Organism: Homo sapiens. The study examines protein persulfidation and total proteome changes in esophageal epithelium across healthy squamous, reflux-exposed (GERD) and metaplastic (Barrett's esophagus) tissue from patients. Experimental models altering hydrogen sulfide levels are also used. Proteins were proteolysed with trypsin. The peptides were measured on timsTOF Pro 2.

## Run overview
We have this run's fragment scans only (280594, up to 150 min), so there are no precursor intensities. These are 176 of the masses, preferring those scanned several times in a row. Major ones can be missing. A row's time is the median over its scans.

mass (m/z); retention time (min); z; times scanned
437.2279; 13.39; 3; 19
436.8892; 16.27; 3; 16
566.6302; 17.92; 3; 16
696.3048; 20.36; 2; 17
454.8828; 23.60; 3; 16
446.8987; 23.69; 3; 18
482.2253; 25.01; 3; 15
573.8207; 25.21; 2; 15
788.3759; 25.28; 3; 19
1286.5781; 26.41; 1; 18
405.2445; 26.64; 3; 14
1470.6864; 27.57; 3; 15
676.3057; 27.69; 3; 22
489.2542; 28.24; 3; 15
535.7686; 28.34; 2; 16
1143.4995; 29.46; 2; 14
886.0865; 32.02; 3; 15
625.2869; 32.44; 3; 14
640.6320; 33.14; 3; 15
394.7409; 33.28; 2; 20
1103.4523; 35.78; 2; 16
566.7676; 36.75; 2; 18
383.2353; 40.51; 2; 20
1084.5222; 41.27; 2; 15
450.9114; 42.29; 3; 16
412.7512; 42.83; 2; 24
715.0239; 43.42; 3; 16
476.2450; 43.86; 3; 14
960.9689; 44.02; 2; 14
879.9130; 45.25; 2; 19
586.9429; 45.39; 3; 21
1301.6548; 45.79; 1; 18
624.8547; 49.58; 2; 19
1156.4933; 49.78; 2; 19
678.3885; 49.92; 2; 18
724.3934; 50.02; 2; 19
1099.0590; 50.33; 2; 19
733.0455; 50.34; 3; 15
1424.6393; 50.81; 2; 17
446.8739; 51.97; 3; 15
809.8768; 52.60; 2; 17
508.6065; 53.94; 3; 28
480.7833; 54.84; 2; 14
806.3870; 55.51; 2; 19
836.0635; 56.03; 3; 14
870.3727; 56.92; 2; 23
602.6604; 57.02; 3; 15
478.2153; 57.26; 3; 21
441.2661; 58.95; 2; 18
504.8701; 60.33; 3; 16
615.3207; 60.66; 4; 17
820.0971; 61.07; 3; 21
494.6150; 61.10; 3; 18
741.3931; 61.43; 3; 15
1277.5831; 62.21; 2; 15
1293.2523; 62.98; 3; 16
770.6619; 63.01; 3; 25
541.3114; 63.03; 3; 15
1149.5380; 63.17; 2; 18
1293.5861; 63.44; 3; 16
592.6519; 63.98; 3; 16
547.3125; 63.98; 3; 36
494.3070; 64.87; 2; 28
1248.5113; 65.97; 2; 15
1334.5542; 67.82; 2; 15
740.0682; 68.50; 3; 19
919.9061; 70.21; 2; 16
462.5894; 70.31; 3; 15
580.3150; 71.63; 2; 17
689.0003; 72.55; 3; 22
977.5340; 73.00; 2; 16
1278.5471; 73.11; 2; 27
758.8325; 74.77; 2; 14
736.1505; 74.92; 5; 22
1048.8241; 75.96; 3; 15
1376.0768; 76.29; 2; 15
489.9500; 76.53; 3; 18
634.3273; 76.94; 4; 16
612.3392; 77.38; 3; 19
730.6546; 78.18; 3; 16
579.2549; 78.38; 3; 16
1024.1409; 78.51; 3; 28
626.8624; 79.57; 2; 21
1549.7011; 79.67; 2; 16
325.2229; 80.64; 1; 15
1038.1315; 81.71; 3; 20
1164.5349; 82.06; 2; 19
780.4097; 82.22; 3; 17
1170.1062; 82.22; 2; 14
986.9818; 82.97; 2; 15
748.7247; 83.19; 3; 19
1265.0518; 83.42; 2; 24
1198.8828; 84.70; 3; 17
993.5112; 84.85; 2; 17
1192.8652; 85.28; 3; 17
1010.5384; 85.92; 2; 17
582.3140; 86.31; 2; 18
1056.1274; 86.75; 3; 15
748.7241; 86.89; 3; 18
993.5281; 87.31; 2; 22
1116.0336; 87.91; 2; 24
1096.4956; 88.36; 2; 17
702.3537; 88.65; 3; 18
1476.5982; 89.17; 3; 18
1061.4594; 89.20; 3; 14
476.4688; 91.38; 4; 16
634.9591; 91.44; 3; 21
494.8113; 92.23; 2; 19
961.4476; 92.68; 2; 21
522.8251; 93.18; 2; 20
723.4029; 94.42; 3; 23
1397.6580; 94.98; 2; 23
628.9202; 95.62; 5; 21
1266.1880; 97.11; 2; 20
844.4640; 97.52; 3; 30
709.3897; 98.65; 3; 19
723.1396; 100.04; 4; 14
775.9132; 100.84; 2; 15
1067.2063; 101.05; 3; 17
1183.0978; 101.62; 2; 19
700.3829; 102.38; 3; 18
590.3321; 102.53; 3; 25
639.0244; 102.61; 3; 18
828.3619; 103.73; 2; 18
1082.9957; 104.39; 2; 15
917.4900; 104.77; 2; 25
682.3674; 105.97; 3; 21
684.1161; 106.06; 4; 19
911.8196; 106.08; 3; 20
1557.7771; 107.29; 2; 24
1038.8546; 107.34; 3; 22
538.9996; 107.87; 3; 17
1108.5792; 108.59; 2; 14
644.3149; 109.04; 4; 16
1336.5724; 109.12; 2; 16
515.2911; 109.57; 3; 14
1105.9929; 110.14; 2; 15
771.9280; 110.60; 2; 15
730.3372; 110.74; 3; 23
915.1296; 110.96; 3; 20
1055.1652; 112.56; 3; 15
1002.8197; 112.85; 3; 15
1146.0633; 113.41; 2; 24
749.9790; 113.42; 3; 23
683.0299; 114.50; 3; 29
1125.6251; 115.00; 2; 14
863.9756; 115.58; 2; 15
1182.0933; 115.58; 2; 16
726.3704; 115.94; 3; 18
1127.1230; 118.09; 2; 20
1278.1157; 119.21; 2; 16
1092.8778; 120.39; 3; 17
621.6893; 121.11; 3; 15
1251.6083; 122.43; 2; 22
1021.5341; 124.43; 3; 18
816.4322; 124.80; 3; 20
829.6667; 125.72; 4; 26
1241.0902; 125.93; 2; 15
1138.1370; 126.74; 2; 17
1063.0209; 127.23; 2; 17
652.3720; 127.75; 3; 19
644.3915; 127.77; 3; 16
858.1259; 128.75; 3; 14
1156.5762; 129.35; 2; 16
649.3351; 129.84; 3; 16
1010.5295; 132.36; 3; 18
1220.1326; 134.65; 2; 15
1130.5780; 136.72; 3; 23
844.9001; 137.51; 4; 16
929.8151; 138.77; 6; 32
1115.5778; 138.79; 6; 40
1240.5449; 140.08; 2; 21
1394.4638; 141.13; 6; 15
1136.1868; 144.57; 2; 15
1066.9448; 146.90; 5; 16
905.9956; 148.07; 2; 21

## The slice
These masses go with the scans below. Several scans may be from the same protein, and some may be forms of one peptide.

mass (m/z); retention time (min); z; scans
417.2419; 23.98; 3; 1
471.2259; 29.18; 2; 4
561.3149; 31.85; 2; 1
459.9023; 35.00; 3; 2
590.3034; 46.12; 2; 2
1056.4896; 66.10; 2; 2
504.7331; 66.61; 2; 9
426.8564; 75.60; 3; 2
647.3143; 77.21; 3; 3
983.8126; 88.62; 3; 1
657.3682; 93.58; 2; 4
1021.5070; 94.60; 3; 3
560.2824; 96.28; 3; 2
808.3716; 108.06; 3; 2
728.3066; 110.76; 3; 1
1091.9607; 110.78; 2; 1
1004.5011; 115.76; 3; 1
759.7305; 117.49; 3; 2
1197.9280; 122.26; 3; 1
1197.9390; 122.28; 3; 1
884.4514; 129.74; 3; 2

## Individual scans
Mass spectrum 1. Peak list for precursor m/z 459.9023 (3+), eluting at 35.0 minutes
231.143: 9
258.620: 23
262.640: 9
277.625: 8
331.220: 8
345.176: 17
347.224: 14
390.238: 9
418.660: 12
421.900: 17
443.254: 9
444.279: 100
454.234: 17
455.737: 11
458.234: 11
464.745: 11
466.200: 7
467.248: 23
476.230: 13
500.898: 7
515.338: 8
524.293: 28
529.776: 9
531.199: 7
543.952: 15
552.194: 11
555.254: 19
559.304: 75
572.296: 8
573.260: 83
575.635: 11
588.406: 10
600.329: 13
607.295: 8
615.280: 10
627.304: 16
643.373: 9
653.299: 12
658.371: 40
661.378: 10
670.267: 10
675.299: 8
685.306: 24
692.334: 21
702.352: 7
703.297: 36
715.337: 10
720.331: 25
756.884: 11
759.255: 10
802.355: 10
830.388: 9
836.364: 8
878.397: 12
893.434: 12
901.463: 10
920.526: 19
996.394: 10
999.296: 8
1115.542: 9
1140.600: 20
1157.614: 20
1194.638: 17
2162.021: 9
Best hit: DSQKNFVDPVTK
Probability correct: 99%
From: Desmoplakin (DSP, P15924)
Annotation: 347.22 y3; 444.28 y4; 454.23 prec-NH3^3+; 458.23 internal-SQKN; 524.29 y9^2+; 555.25 b5-H2O; 559.30 y5; 573.26 b5; 607.30 b11-H2O^2+; 658.37 y6; 692.33 a6; 703.30 b6-NH3; 720.33 b6; 901.46 y8-H2O; 1157.61 y10-H2O

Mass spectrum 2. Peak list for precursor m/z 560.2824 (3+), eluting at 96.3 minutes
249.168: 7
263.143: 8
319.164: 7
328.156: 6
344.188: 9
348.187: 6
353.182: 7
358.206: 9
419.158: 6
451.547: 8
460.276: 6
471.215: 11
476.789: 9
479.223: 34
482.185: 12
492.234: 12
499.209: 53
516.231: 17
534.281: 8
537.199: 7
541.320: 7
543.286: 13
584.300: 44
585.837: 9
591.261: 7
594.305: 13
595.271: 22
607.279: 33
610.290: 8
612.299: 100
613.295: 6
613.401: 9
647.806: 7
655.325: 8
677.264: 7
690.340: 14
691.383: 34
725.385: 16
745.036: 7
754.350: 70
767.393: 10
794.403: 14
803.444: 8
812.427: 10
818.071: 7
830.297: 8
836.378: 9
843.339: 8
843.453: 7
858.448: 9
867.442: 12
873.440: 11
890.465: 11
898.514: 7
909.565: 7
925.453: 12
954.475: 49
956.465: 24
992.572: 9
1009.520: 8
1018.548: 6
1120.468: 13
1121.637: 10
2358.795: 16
Best hit: PETGNIISLFQAM(ox)NK
Probability correct: 99%
From: Desmoplakin (DSP, P15924)
Annotation: 328.16 b3; 479.22 y4; 482.19 b5-NH3; 499.21 b5; 534.28 y9^2+; 543.29 y5-CH4SO; 584.30 a6; 595.27 b6-NH3; 607.28 y5; 612.30 b6; 725.39 b7; 754.35 y6; 794.40 b8-H2O; 803.44 y7-CH4SO; 812.43 b8; 867.44 y7; 954.48 y8

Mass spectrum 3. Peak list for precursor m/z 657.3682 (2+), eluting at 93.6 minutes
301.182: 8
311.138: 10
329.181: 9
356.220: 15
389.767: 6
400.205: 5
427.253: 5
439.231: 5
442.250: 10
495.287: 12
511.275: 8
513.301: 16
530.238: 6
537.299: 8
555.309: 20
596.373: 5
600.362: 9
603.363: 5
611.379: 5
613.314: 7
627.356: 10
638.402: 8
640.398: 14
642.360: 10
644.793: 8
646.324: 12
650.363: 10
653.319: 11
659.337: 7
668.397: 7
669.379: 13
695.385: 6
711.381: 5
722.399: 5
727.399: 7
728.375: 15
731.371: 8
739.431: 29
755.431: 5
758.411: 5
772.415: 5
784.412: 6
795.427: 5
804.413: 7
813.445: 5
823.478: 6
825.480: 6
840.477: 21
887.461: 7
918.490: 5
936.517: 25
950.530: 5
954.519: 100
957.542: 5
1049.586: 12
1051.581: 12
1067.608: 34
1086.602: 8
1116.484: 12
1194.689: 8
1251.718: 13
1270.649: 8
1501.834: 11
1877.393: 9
Best hit: LLEAQIATGGIID
Probability correct: 99%
From: Desmoplakin (DSP, P15924) (or a close relative)
Annotation: 329.18 internal-TGGI; 356.22 b3; 427.25 b4; 537.30 b5-H2O; 555.31 b5; 640.40 a6; 668.40 b6; 722.40 b7-NH3; 739.43 b7; 840.48 b8; 936.52 b10-H2O; 954.52 b10; 1049.59 b11-H2O; 1067.61 b11

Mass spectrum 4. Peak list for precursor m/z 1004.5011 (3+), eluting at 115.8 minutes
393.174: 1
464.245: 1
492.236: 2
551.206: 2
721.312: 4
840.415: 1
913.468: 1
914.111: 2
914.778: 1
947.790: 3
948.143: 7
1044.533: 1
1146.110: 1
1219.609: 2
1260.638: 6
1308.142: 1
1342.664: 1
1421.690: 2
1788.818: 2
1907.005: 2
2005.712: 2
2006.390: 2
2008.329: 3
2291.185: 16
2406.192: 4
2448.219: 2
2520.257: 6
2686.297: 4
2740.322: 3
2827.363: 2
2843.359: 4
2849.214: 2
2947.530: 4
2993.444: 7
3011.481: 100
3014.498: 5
Best hit: AVTGYNDPETGNIISLFQAM(ox)NKELIEK
Probability correct: 60%
From: Desmoplakin (DSP, P15924), if the peptide is right
Annotation: 464.25 a5; 492.24 b5; 721.31 b7; 914.11 y24^3+; 1146.11 y20^2+; 1260.64 y22^2+; 1907.01 y16; 2291.19 y20; 2406.19 y21; 2520.26 y22; 2740.32 y24; 3011.48 prec

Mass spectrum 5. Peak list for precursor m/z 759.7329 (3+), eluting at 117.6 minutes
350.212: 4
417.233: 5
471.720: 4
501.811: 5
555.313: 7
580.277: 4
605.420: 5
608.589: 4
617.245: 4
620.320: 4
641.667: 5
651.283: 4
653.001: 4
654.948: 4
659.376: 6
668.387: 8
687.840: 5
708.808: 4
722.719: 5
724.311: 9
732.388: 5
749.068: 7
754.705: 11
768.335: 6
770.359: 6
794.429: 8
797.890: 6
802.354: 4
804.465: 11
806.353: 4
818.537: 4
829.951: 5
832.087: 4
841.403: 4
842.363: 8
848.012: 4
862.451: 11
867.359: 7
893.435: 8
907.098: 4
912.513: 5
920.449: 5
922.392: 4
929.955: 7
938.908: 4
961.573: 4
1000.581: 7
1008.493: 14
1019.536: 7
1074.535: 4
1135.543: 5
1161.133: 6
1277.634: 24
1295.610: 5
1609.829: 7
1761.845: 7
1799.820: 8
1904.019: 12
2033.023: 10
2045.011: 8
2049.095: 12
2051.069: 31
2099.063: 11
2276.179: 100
Best hit: none found

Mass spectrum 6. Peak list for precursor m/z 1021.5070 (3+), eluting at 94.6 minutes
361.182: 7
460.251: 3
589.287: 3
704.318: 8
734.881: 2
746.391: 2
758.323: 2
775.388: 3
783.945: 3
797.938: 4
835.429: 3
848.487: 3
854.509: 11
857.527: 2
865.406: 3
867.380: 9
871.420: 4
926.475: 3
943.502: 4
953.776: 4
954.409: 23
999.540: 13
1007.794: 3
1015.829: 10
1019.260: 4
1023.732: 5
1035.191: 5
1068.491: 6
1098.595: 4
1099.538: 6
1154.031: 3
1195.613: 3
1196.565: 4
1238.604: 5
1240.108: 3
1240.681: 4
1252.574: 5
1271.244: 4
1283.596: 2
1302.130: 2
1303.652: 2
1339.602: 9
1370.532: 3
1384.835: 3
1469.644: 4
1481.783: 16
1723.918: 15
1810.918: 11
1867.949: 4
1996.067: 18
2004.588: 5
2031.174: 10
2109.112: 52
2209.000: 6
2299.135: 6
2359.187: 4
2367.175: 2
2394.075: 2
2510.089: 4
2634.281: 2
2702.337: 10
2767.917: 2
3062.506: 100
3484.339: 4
Best hit: LVDSGILRPSTVNELESGQISYDEVGER
Probability correct: 90%
From: Desmoplakin (DSP, P15924)
Annotation: 361.18 y3; 460.25 y4; 589.29 y5; 704.32 y6; 797.94 b15^2+; 854.51 b8; 867.38 y7; 954.41 y8; 1015.83 prec-NH3^3+; 1252.57 y11; 1302.13 b24^2+; 1339.60 y12; 1481.78 b14; 1723.92 b16; 1810.92 b17; 1867.95 b18; 2109.11 b20; 2209.00 y20; 2359.19 b22; 2702.34 b25; 3062.51 prec

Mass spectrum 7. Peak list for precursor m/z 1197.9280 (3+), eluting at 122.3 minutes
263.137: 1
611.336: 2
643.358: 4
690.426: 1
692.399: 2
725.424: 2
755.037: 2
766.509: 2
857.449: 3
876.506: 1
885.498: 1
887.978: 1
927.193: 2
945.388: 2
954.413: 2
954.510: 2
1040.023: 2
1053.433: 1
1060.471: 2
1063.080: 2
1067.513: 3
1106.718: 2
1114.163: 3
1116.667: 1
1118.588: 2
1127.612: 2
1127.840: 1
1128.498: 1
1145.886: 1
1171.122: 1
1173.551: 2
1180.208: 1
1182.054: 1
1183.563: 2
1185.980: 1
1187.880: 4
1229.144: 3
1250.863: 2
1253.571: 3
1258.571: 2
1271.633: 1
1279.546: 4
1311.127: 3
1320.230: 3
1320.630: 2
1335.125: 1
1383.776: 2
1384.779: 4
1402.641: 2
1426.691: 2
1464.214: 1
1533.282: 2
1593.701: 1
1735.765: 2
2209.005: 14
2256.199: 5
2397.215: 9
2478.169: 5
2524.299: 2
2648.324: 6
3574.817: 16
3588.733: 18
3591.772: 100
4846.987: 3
Compared with scan 6, this peptide measures about 529.26 Da heavier. Shared peaks include scan 6's y8 and y20. Shifted by that mass: scan 6's b8 to 1383.78 (b13 here), b18 to 2397.22 (b23 here).
Best hit: VTVTELVDSGILRPSTVNELESGQISYDEVGER
Probability correct: 70%
From: Desmoplakin (DSP, P15924), if the peptide is right
Annotation: 643.36 b6; 692.40 b13^2+; 857.45 b8; 954.41 y8; 1067.51 y9; 1118.59 b21-NH3^2+; 1383.78 b13; 1384.78 b13 13C; 2209.01 y20; 2397.22 b23; 2478.17 y22; 2648.32 y24; 3591.77 prec

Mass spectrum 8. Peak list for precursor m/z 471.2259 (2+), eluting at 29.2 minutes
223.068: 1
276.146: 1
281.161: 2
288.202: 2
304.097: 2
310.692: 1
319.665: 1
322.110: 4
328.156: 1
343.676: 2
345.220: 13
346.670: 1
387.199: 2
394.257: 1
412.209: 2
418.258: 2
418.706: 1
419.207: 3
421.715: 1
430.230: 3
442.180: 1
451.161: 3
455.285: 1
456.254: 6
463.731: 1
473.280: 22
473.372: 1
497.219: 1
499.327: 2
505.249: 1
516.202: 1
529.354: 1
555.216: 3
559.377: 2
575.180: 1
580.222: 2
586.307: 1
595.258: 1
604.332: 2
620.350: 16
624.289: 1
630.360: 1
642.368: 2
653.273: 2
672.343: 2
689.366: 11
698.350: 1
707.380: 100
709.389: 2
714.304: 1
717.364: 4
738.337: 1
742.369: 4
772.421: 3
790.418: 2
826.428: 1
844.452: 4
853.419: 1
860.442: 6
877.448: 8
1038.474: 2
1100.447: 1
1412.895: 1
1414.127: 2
Best hit: SM(ox)SFQGIR
Probability correct: 99%
From: Desmoplakin (DSP, P15924)
Annotation: 288.20 y2; 304.10 b3-H2O; 322.11 b3; 345.22 y3; 418.71 y7-H2O^2+; 451.16 b4-H2O; 456.25 y4-NH3; 473.28 y4; 620.35 y5; 689.37 y6-H2O; 707.38 y6; 790.42 y7-CH4SO

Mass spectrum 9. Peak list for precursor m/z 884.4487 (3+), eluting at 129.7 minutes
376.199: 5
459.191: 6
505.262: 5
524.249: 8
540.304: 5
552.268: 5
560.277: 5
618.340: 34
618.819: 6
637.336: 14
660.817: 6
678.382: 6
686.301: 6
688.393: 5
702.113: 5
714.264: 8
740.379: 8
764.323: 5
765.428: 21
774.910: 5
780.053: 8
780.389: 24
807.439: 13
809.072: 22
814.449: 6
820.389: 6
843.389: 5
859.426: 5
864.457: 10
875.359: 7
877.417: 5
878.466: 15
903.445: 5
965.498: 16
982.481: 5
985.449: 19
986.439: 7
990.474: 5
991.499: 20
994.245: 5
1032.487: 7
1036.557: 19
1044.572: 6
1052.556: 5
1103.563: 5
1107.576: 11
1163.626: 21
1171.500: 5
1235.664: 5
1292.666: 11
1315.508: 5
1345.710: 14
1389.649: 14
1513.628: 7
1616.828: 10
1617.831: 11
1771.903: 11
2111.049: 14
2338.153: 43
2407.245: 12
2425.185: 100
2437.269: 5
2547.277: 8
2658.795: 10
Best hit: LISPESTVM(diox)LLEAQAATGGIIDPHR
Probability correct: 70%
From: Desmoplakin (DSP, P15924), if the peptide is right
Annotation: 524.25 y4; 540.30 b5; 618.34 y12^2+; 637.34 y5; 774.91 y15^2+; 780.05 y22^3+; 807.44 y7; 809.07 y23^3+; 864.46 y8; 878.47 prec-H2O^3+; 965.50 y9; 990.47 b9; 1036.56 y10; 1103.56 b10; 1107.58 y11; 1235.66 y12; 1345.71 b12; 2111.05 b21-NH3; 2338.15 y22; 2425.19 y23

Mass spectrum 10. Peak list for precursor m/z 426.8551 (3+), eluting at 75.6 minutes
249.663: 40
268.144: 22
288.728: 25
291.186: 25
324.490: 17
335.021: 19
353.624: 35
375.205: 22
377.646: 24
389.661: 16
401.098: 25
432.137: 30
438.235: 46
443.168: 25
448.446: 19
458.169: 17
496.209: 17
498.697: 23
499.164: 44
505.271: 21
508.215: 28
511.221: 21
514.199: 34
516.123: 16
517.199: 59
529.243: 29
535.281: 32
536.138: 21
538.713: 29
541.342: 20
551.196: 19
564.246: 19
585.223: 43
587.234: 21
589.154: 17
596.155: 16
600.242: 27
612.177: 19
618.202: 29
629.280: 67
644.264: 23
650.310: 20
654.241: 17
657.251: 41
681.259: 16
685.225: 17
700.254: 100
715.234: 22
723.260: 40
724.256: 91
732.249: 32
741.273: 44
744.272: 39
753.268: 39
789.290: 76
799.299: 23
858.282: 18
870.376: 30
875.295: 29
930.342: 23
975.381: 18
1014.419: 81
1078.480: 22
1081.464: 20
Best hit: AITGFDDPFSGK, carrying an aluminium ion in place of three protons (+23.958 Da) at an undetermined site
Probability correct: 40%
From: Desmoplakin (DSP, P15924), if the peptide is right
Annotation: 268.14 y5^2+; 438.24 y4; 535.28 y5; 538.71 y10-H2O^2+; 650.31 y6; 744.27 b7; 789.29 y7; 975.38 y9-H2O

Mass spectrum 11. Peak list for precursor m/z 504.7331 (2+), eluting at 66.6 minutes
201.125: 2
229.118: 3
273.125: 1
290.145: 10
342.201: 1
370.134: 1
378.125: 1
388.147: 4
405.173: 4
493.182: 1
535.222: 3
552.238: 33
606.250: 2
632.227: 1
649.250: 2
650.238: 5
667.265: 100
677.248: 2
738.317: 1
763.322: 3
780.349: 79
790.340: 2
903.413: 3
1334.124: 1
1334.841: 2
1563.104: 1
Best hit: DLIDFDDR
Probability correct: 99%
From: Desmoplakin (DSP, P15924)
Annotation: 201.13 a2; 229.12 b2; 290.15 y2; 342.20 b3; 378.13 internal-DFD; 388.15 y3-NH3; 405.17 y3; 552.24 y4; 649.25 y5-H2O; 650.24 y5-NH3; 667.27 y5; 763.32 y6-NH3; 780.35 y6

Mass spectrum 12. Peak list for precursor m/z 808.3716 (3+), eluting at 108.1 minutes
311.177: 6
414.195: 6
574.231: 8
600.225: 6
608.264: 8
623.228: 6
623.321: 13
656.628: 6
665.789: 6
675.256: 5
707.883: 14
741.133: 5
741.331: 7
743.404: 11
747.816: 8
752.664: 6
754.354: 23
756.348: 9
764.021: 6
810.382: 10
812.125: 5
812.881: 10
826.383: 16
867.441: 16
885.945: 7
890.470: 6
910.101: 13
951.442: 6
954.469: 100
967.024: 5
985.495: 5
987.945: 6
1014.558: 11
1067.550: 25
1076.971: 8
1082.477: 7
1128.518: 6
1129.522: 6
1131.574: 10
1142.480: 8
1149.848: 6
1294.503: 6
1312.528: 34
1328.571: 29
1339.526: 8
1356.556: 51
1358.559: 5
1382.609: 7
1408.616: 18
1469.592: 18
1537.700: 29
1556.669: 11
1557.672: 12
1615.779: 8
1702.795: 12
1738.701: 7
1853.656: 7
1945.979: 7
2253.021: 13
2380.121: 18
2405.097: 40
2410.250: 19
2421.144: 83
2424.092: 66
Best hit: AVTGYNDPETGNIISLFQAM(ox)NK + an aluminium ion in place of three protons (+23.958 Da) (site open)
Probability correct: 40%
From: Desmoplakin (DSP, P15924), if the peptide is right
Annotation: 754.35 y6; 867.44 y7; 890.47 y8-CH4SO; 954.47 y8; 1067.55 y9; 1328.57 a13; 1339.53 b13-NH3; 1356.56 b13; 1556.67 b15; 1557.67 b15 13C; 1702.80 y15; 2253.02 y20

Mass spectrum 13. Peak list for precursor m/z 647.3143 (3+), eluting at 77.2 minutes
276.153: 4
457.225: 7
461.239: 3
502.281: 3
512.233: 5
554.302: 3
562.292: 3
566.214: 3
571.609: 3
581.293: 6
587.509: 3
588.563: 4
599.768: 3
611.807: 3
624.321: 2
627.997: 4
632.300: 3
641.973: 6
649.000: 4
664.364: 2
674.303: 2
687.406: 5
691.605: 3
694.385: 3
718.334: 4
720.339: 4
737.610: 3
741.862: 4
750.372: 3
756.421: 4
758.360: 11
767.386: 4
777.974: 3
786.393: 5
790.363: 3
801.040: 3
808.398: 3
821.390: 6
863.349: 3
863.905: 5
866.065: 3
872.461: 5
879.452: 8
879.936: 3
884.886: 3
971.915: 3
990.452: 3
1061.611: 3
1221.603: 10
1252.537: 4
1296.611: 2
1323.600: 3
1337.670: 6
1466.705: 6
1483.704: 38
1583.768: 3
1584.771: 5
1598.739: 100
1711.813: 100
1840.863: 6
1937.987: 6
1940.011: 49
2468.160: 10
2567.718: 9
Compared with scan 11, this peptide measures about 931.47 Da heavier. Moved by the same mass: scan 11's y2 to 1221.60 (y10 here), y4 to 1483.70 (y12 here), y5 to 1598.74 (y13 here), y6 to 1711.81 (y14 here).
Best hit: DLIDFDDRQQIYAAEK
Probability correct: 99%
From: Desmoplakin (DSP, P15924)
Annotation: 276.15 y2; 457.23 b4; 581.29 y5; 694.39 y6; 990.45 b8; 1221.60 y10; 1466.71 y12-NH3; 1483.70 y12; 1598.74 y13; 1711.81 y14

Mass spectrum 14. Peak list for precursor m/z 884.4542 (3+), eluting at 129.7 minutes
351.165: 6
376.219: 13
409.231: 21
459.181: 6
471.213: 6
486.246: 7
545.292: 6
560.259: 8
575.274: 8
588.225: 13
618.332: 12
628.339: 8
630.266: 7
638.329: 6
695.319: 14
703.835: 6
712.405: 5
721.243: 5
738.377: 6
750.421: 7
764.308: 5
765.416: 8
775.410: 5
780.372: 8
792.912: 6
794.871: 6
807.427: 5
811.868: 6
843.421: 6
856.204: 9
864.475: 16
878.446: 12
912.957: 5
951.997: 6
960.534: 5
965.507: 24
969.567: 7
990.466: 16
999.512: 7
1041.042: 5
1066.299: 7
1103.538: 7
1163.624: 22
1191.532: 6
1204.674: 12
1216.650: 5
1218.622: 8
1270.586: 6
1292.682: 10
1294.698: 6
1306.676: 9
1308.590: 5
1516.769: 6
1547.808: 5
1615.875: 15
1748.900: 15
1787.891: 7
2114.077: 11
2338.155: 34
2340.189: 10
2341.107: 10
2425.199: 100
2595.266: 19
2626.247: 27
Best hit: LISPESTVM(diox)LLEAQAATGGIIDPHR
Probability correct: 90%
From: Desmoplakin (DSP, P15924)
Annotation: 409.23 y3; 545.29 y11-H2O^2+; 618.33 y12^2+; 750.42 y6; 807.43 y7; 864.48 y8; 878.45 prec-H2O^3+; 912.96 y17^2+; 965.51 y9; 990.47 b9; 1103.54 b10; 1216.65 b11; 1218.62 y12-NH3; 1306.68 y13; 1787.89 b17; 2338.16 y22; 2340.19 b23; 2425.20 y23

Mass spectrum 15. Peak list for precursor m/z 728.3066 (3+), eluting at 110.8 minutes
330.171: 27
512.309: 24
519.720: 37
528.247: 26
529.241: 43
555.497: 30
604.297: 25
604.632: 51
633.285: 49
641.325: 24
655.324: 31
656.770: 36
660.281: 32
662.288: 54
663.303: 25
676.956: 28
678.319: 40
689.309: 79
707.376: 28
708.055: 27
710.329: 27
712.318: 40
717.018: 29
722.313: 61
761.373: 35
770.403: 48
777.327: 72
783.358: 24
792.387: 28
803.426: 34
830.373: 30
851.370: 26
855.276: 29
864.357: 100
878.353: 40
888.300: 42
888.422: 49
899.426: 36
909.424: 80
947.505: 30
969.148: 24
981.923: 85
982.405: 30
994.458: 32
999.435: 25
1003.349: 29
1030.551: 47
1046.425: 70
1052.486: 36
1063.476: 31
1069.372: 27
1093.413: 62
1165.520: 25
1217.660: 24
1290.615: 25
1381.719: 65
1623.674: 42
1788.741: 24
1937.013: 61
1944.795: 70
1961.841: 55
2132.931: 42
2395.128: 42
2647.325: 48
Best hit: GYFNEELSEILSDPSDDTK with an aluminium ion in place of three protons (+23.958 Da) (unlocalised)
Probability correct: 40%
From: Desmoplakin (DSP, P15924), if the peptide is right
Annotation: 656.77 y12-H2O^2+; 662.29 y6; 722.31 y13^2+; 777.33 y7; 851.37 y15^2+; 864.36 y8; 981.92 y17^2+; 1063.48 y18^2+; 1093.41 b9; 1944.80 y17-H2O

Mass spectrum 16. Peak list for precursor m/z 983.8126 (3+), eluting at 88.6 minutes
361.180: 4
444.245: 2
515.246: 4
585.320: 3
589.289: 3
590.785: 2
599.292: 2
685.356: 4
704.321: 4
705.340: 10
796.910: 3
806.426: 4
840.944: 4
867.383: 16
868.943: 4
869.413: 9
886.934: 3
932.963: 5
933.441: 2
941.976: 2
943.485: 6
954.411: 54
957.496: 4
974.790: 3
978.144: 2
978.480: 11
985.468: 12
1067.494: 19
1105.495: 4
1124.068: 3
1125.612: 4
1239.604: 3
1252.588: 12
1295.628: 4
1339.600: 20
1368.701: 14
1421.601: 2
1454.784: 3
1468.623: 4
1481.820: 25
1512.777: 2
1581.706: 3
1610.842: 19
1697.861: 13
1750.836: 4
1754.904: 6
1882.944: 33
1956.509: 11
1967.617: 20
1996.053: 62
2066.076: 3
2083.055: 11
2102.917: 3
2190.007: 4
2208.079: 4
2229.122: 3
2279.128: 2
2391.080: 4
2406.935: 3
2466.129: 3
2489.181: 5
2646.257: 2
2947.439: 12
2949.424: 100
Compared with scan 6, the neutral mass is about 113.08 Da lighter. The peaks in common include scan 6's y3, y5, y6, y7, y8, y11 and y12. Shifted by that mass: that scan's b14 to 1368.70 (b13 here), b16 to 1610.84 (b15 here), b17 to 1697.86 (b16 here), b20 to 1996.05 (b19 here).
Best hit: VDSGILRPSTVNELESGQISYDEVGER
Probability correct: 99%
From: Desmoplakin (DSP, P15924)
Annotation: 361.18 y3; 585.32 b6; 589.29 y5; 704.32 y6; 796.91 b15-H2O^2+; 867.38 y7; 868.94 b17-H2O^2+; 932.96 b18-H2O^2+; 941.98 b18^2+; 954.41 y8; 978.14 prec-NH3^3+; 1067.49 y9; 1125.61 b11; 1239.60 y22^2+; 1252.59 y11; 1339.60 y12; 1368.70 b13; 1468.62 y13; 1581.71 y14; 1610.84 b15; 1697.86 b16; 1754.90 b17; 1882.94 b18; 1996.05 b19; 2083.06 b20; 2229.12 b21-NH3; 2646.26 b25; 2949.42 prec

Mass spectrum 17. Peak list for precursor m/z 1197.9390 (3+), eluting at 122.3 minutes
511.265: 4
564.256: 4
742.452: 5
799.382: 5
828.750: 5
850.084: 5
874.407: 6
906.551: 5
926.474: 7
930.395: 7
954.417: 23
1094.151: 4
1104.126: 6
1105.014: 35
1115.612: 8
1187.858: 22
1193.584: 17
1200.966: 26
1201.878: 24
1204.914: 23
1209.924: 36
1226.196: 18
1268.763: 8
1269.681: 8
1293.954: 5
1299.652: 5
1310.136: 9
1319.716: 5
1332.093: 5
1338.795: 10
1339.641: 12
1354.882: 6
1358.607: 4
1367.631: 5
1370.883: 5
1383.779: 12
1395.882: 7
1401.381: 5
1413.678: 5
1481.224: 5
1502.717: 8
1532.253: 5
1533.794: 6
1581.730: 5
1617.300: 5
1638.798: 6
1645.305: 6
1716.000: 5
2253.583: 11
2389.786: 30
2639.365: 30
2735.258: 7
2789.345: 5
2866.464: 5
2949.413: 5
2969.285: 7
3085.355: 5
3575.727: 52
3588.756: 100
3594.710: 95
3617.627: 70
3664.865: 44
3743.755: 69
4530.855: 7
Best hit: VTVTELVDSGILRPSTVNELESGQISYDEVGER
Probability correct: 55%
From: Desmoplakin (DSP, P15924), if the peptide is right
Annotation: 926.47 b9-H2O; 954.42 y8; 1105.01 y20^2+; 1319.72 b25^2+; 1383.78 b13; 1581.73 y14; 2949.41 y27

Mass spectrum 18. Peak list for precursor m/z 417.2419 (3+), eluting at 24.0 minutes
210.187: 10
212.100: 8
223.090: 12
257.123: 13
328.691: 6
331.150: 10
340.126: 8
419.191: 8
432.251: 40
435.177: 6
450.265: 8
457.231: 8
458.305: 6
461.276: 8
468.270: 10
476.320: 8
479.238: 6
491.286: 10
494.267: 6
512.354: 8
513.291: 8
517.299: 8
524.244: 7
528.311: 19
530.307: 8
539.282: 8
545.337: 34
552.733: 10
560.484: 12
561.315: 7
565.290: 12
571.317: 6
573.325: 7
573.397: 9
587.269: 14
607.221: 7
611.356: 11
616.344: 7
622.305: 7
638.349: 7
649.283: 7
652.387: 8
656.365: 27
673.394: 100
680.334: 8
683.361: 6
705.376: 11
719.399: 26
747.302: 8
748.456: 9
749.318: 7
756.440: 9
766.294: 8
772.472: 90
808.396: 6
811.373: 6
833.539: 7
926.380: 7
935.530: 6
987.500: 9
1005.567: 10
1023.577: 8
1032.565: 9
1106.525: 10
Best hit: KVSYVQLKER
Probability correct: 99%
From: Desmoplakin (DSP, P15924)
Annotation: 328.69 y5-NH3^2+; 432.25 y3; 468.27 y7^2+; 528.31 y4-NH3; 545.34 y4; 561.32 y9^2+; 656.37 y5-NH3; 673.39 y5; 705.38 b6; 772.47 y6; 935.53 y7

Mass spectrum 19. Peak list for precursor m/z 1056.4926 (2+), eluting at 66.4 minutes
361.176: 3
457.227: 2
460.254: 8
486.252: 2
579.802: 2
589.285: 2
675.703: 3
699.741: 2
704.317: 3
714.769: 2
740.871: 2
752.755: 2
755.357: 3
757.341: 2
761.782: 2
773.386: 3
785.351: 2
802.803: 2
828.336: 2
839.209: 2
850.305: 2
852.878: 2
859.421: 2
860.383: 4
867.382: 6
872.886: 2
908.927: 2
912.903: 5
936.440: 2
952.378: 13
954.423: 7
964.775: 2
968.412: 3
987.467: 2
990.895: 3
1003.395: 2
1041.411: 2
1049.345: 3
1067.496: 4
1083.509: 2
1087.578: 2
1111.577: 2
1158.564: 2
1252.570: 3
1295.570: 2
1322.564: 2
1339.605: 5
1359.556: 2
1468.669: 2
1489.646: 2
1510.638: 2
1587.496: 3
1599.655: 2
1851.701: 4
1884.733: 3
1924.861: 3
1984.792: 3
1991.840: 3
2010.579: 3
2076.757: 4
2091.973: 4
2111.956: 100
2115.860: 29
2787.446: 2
Relative to scan 16, this peptide measures about 837.45 Da lighter. Shared peaks include scan 16's y3, y5, y6, y7, y8, y9, y11 and y12.
Best hit: STVNELESGQISYDEVGER
Probability correct: 99%
From: Desmoplakin (DSP, P15924)
Annotation: 361.18 y3; 460.25 y4; 589.29 y5; 704.32 y6; 755.36 b7-H2O; 860.38 b8; 867.38 y7; 912.90 y16^2+; 954.42 y8; 1067.50 y9; 1158.56 b11; 1252.57 y11; 1322.56 y12-NH3; 1339.61 y12; 1468.67 y13; 2111.96 prec

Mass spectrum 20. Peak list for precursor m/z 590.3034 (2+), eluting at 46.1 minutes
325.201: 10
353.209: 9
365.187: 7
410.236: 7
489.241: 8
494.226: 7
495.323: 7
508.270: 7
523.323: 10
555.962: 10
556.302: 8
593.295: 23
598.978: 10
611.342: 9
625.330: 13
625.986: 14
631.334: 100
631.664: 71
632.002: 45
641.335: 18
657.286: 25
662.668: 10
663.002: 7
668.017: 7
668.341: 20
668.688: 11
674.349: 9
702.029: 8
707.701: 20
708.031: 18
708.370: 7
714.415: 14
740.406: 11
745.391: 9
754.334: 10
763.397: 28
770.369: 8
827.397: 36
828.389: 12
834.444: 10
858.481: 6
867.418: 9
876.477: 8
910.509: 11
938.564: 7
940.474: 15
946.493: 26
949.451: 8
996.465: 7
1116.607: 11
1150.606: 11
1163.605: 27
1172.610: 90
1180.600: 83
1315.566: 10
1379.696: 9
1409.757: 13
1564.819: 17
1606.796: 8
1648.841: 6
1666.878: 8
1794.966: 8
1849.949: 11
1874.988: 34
Best hit: (pyro)-QKLGIYEAM(ox)K
Probability correct: 90%
From: Desmoplakin (DSP, P15924)
Annotation: 365.19 y3; 410.24 b4; 494.23 y4; 495.32 a5; 523.32 b5; 657.29 y5; 763.40 y7-CH4SO; 770.37 y6; 827.40 y7; 876.48 y8-CH4SO; 940.47 y8

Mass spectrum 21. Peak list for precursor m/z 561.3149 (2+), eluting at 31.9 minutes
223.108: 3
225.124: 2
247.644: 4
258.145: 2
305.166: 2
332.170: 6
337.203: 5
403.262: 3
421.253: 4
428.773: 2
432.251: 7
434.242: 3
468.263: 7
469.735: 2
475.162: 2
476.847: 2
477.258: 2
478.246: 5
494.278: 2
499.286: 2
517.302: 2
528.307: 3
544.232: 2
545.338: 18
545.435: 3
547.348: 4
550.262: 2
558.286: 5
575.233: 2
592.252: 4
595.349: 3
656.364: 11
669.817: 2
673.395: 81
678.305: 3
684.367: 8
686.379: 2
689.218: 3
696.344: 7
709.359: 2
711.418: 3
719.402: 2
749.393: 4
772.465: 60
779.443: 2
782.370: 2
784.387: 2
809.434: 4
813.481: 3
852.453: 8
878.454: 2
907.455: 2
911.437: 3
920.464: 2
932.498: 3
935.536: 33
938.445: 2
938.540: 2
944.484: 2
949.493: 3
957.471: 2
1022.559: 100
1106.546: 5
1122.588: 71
Against scan 18, the neutral mass is about 128.09 Da lighter. The peaks in common include scan 18's y3, y4, y5, y6, y7 and y7^2+.
Best hit: VSYVQLKER
Probability correct: 99%
From: Desmoplakin (DSP, P15924)
Annotation: 258.15 internal-KE; 337.20 y5^2+; 432.25 y3; 468.26 y7^2+; 499.29 internal-QLKE; 528.31 y4-NH3; 545.34 y4; 656.36 y5-NH3; 673.40 y5; 772.47 y6; 935.54 y7; 1022.56 y8

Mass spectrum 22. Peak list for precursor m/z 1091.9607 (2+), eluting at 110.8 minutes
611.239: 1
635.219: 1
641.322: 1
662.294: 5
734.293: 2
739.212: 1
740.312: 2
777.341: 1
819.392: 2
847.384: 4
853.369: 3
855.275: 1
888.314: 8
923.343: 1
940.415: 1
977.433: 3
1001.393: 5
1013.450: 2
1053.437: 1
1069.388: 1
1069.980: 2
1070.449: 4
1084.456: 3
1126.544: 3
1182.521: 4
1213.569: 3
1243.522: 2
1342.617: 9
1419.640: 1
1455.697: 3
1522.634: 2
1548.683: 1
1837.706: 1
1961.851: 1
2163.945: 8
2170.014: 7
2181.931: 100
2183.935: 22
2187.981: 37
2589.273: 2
Best hit: GYFNEELSEILSDPSDDTK with an aluminium ion in place of three protons (+23.958 Da) (unlocalised)
Probability correct: 40%
From: Desmoplakin (DSP, P15924), if the peptide is right
Annotation: 611.24 b5; 662.29 y6; 853.37 b7; 888.31 y8; 1001.39 y9; 1182.52 b10; 1243.52 y11

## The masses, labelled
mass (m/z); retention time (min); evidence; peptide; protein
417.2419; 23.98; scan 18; KVSYVQLKER; DSP
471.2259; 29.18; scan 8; SM(ox)SFQGIR; DSP
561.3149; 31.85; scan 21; VSYVQLKER; DSP
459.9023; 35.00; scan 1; DSQKNFVDPVTK; DSP
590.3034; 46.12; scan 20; (pyro)-QKLGIYEAM(ox)K; DSP
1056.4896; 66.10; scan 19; STVNELESGQISYDEVGER; DSP
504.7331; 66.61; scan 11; DLIDFDDR; DSP
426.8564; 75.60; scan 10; AITGFDDPFSGK + an aluminium ion in place of three protons (+23.958 Da) (site open) (only a guess); DSP, if the peptide is right
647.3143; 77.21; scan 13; DLIDFDDRQQIYAAEK; DSP
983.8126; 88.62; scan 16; VDSGILRPSTVNELESGQISYDEVGER; DSP
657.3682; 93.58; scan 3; LLEAQIATGGIID; DSP (or a close relative)
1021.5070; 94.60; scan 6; LVDSGILRPSTVNELESGQISYDEVGER; DSP
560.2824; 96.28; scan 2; PETGNIISLFQAM(ox)NK; DSP
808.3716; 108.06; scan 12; AVTGYNDPETGNIISLFQAM(ox)NK with an aluminium ion in place of three protons (+23.958 Da); the site is not settled (only a guess); DSP, if the peptide is right
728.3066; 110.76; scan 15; GYFNEELSEILSDPSDDTK plus an aluminium ion in place of three protons (+23.958 Da), site not determined (only a guess); DSP, if the peptide is right
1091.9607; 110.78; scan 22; GYFNEELSEILSDPSDDTK plus an aluminium ion in place of three protons (+23.958 Da), site not determined (only a guess); DSP, if the peptide is right
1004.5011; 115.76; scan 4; AVTGYNDPETGNIISLFQAM(ox)NKELIEK (uncertain); DSP, if the peptide is right
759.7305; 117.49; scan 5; no label; -
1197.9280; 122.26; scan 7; VTVTELVDSGILRPSTVNELESGQISYDEVGER (uncertain); DSP, if the peptide is right
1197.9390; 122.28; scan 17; VTVTELVDSGILRPSTVNELESGQISYDEVGER (uncertain); DSP, if the peptide is right
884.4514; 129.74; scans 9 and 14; LISPESTVM(diox)LLEAQAATGGIIDPHR; DSP

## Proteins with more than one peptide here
- Scans 1, 2, 3, 6, 8, 11, 13, 14, 16, 18, 19, 20 and 21: 13 peptides of Desmoplakin (DSP, P15924). These scans cover residues 2039-2063, 2076-2091, 2167-2178, 2180-2189, 2207-2214, 2222-2249, 2270-2279, 2342-2356 and 2367-2379 of its 2871 residues. 1 of the peptides could also come from a close relative. Scans 4, 7, 9, 10, 12, 15, 17 and 22 may belong here too.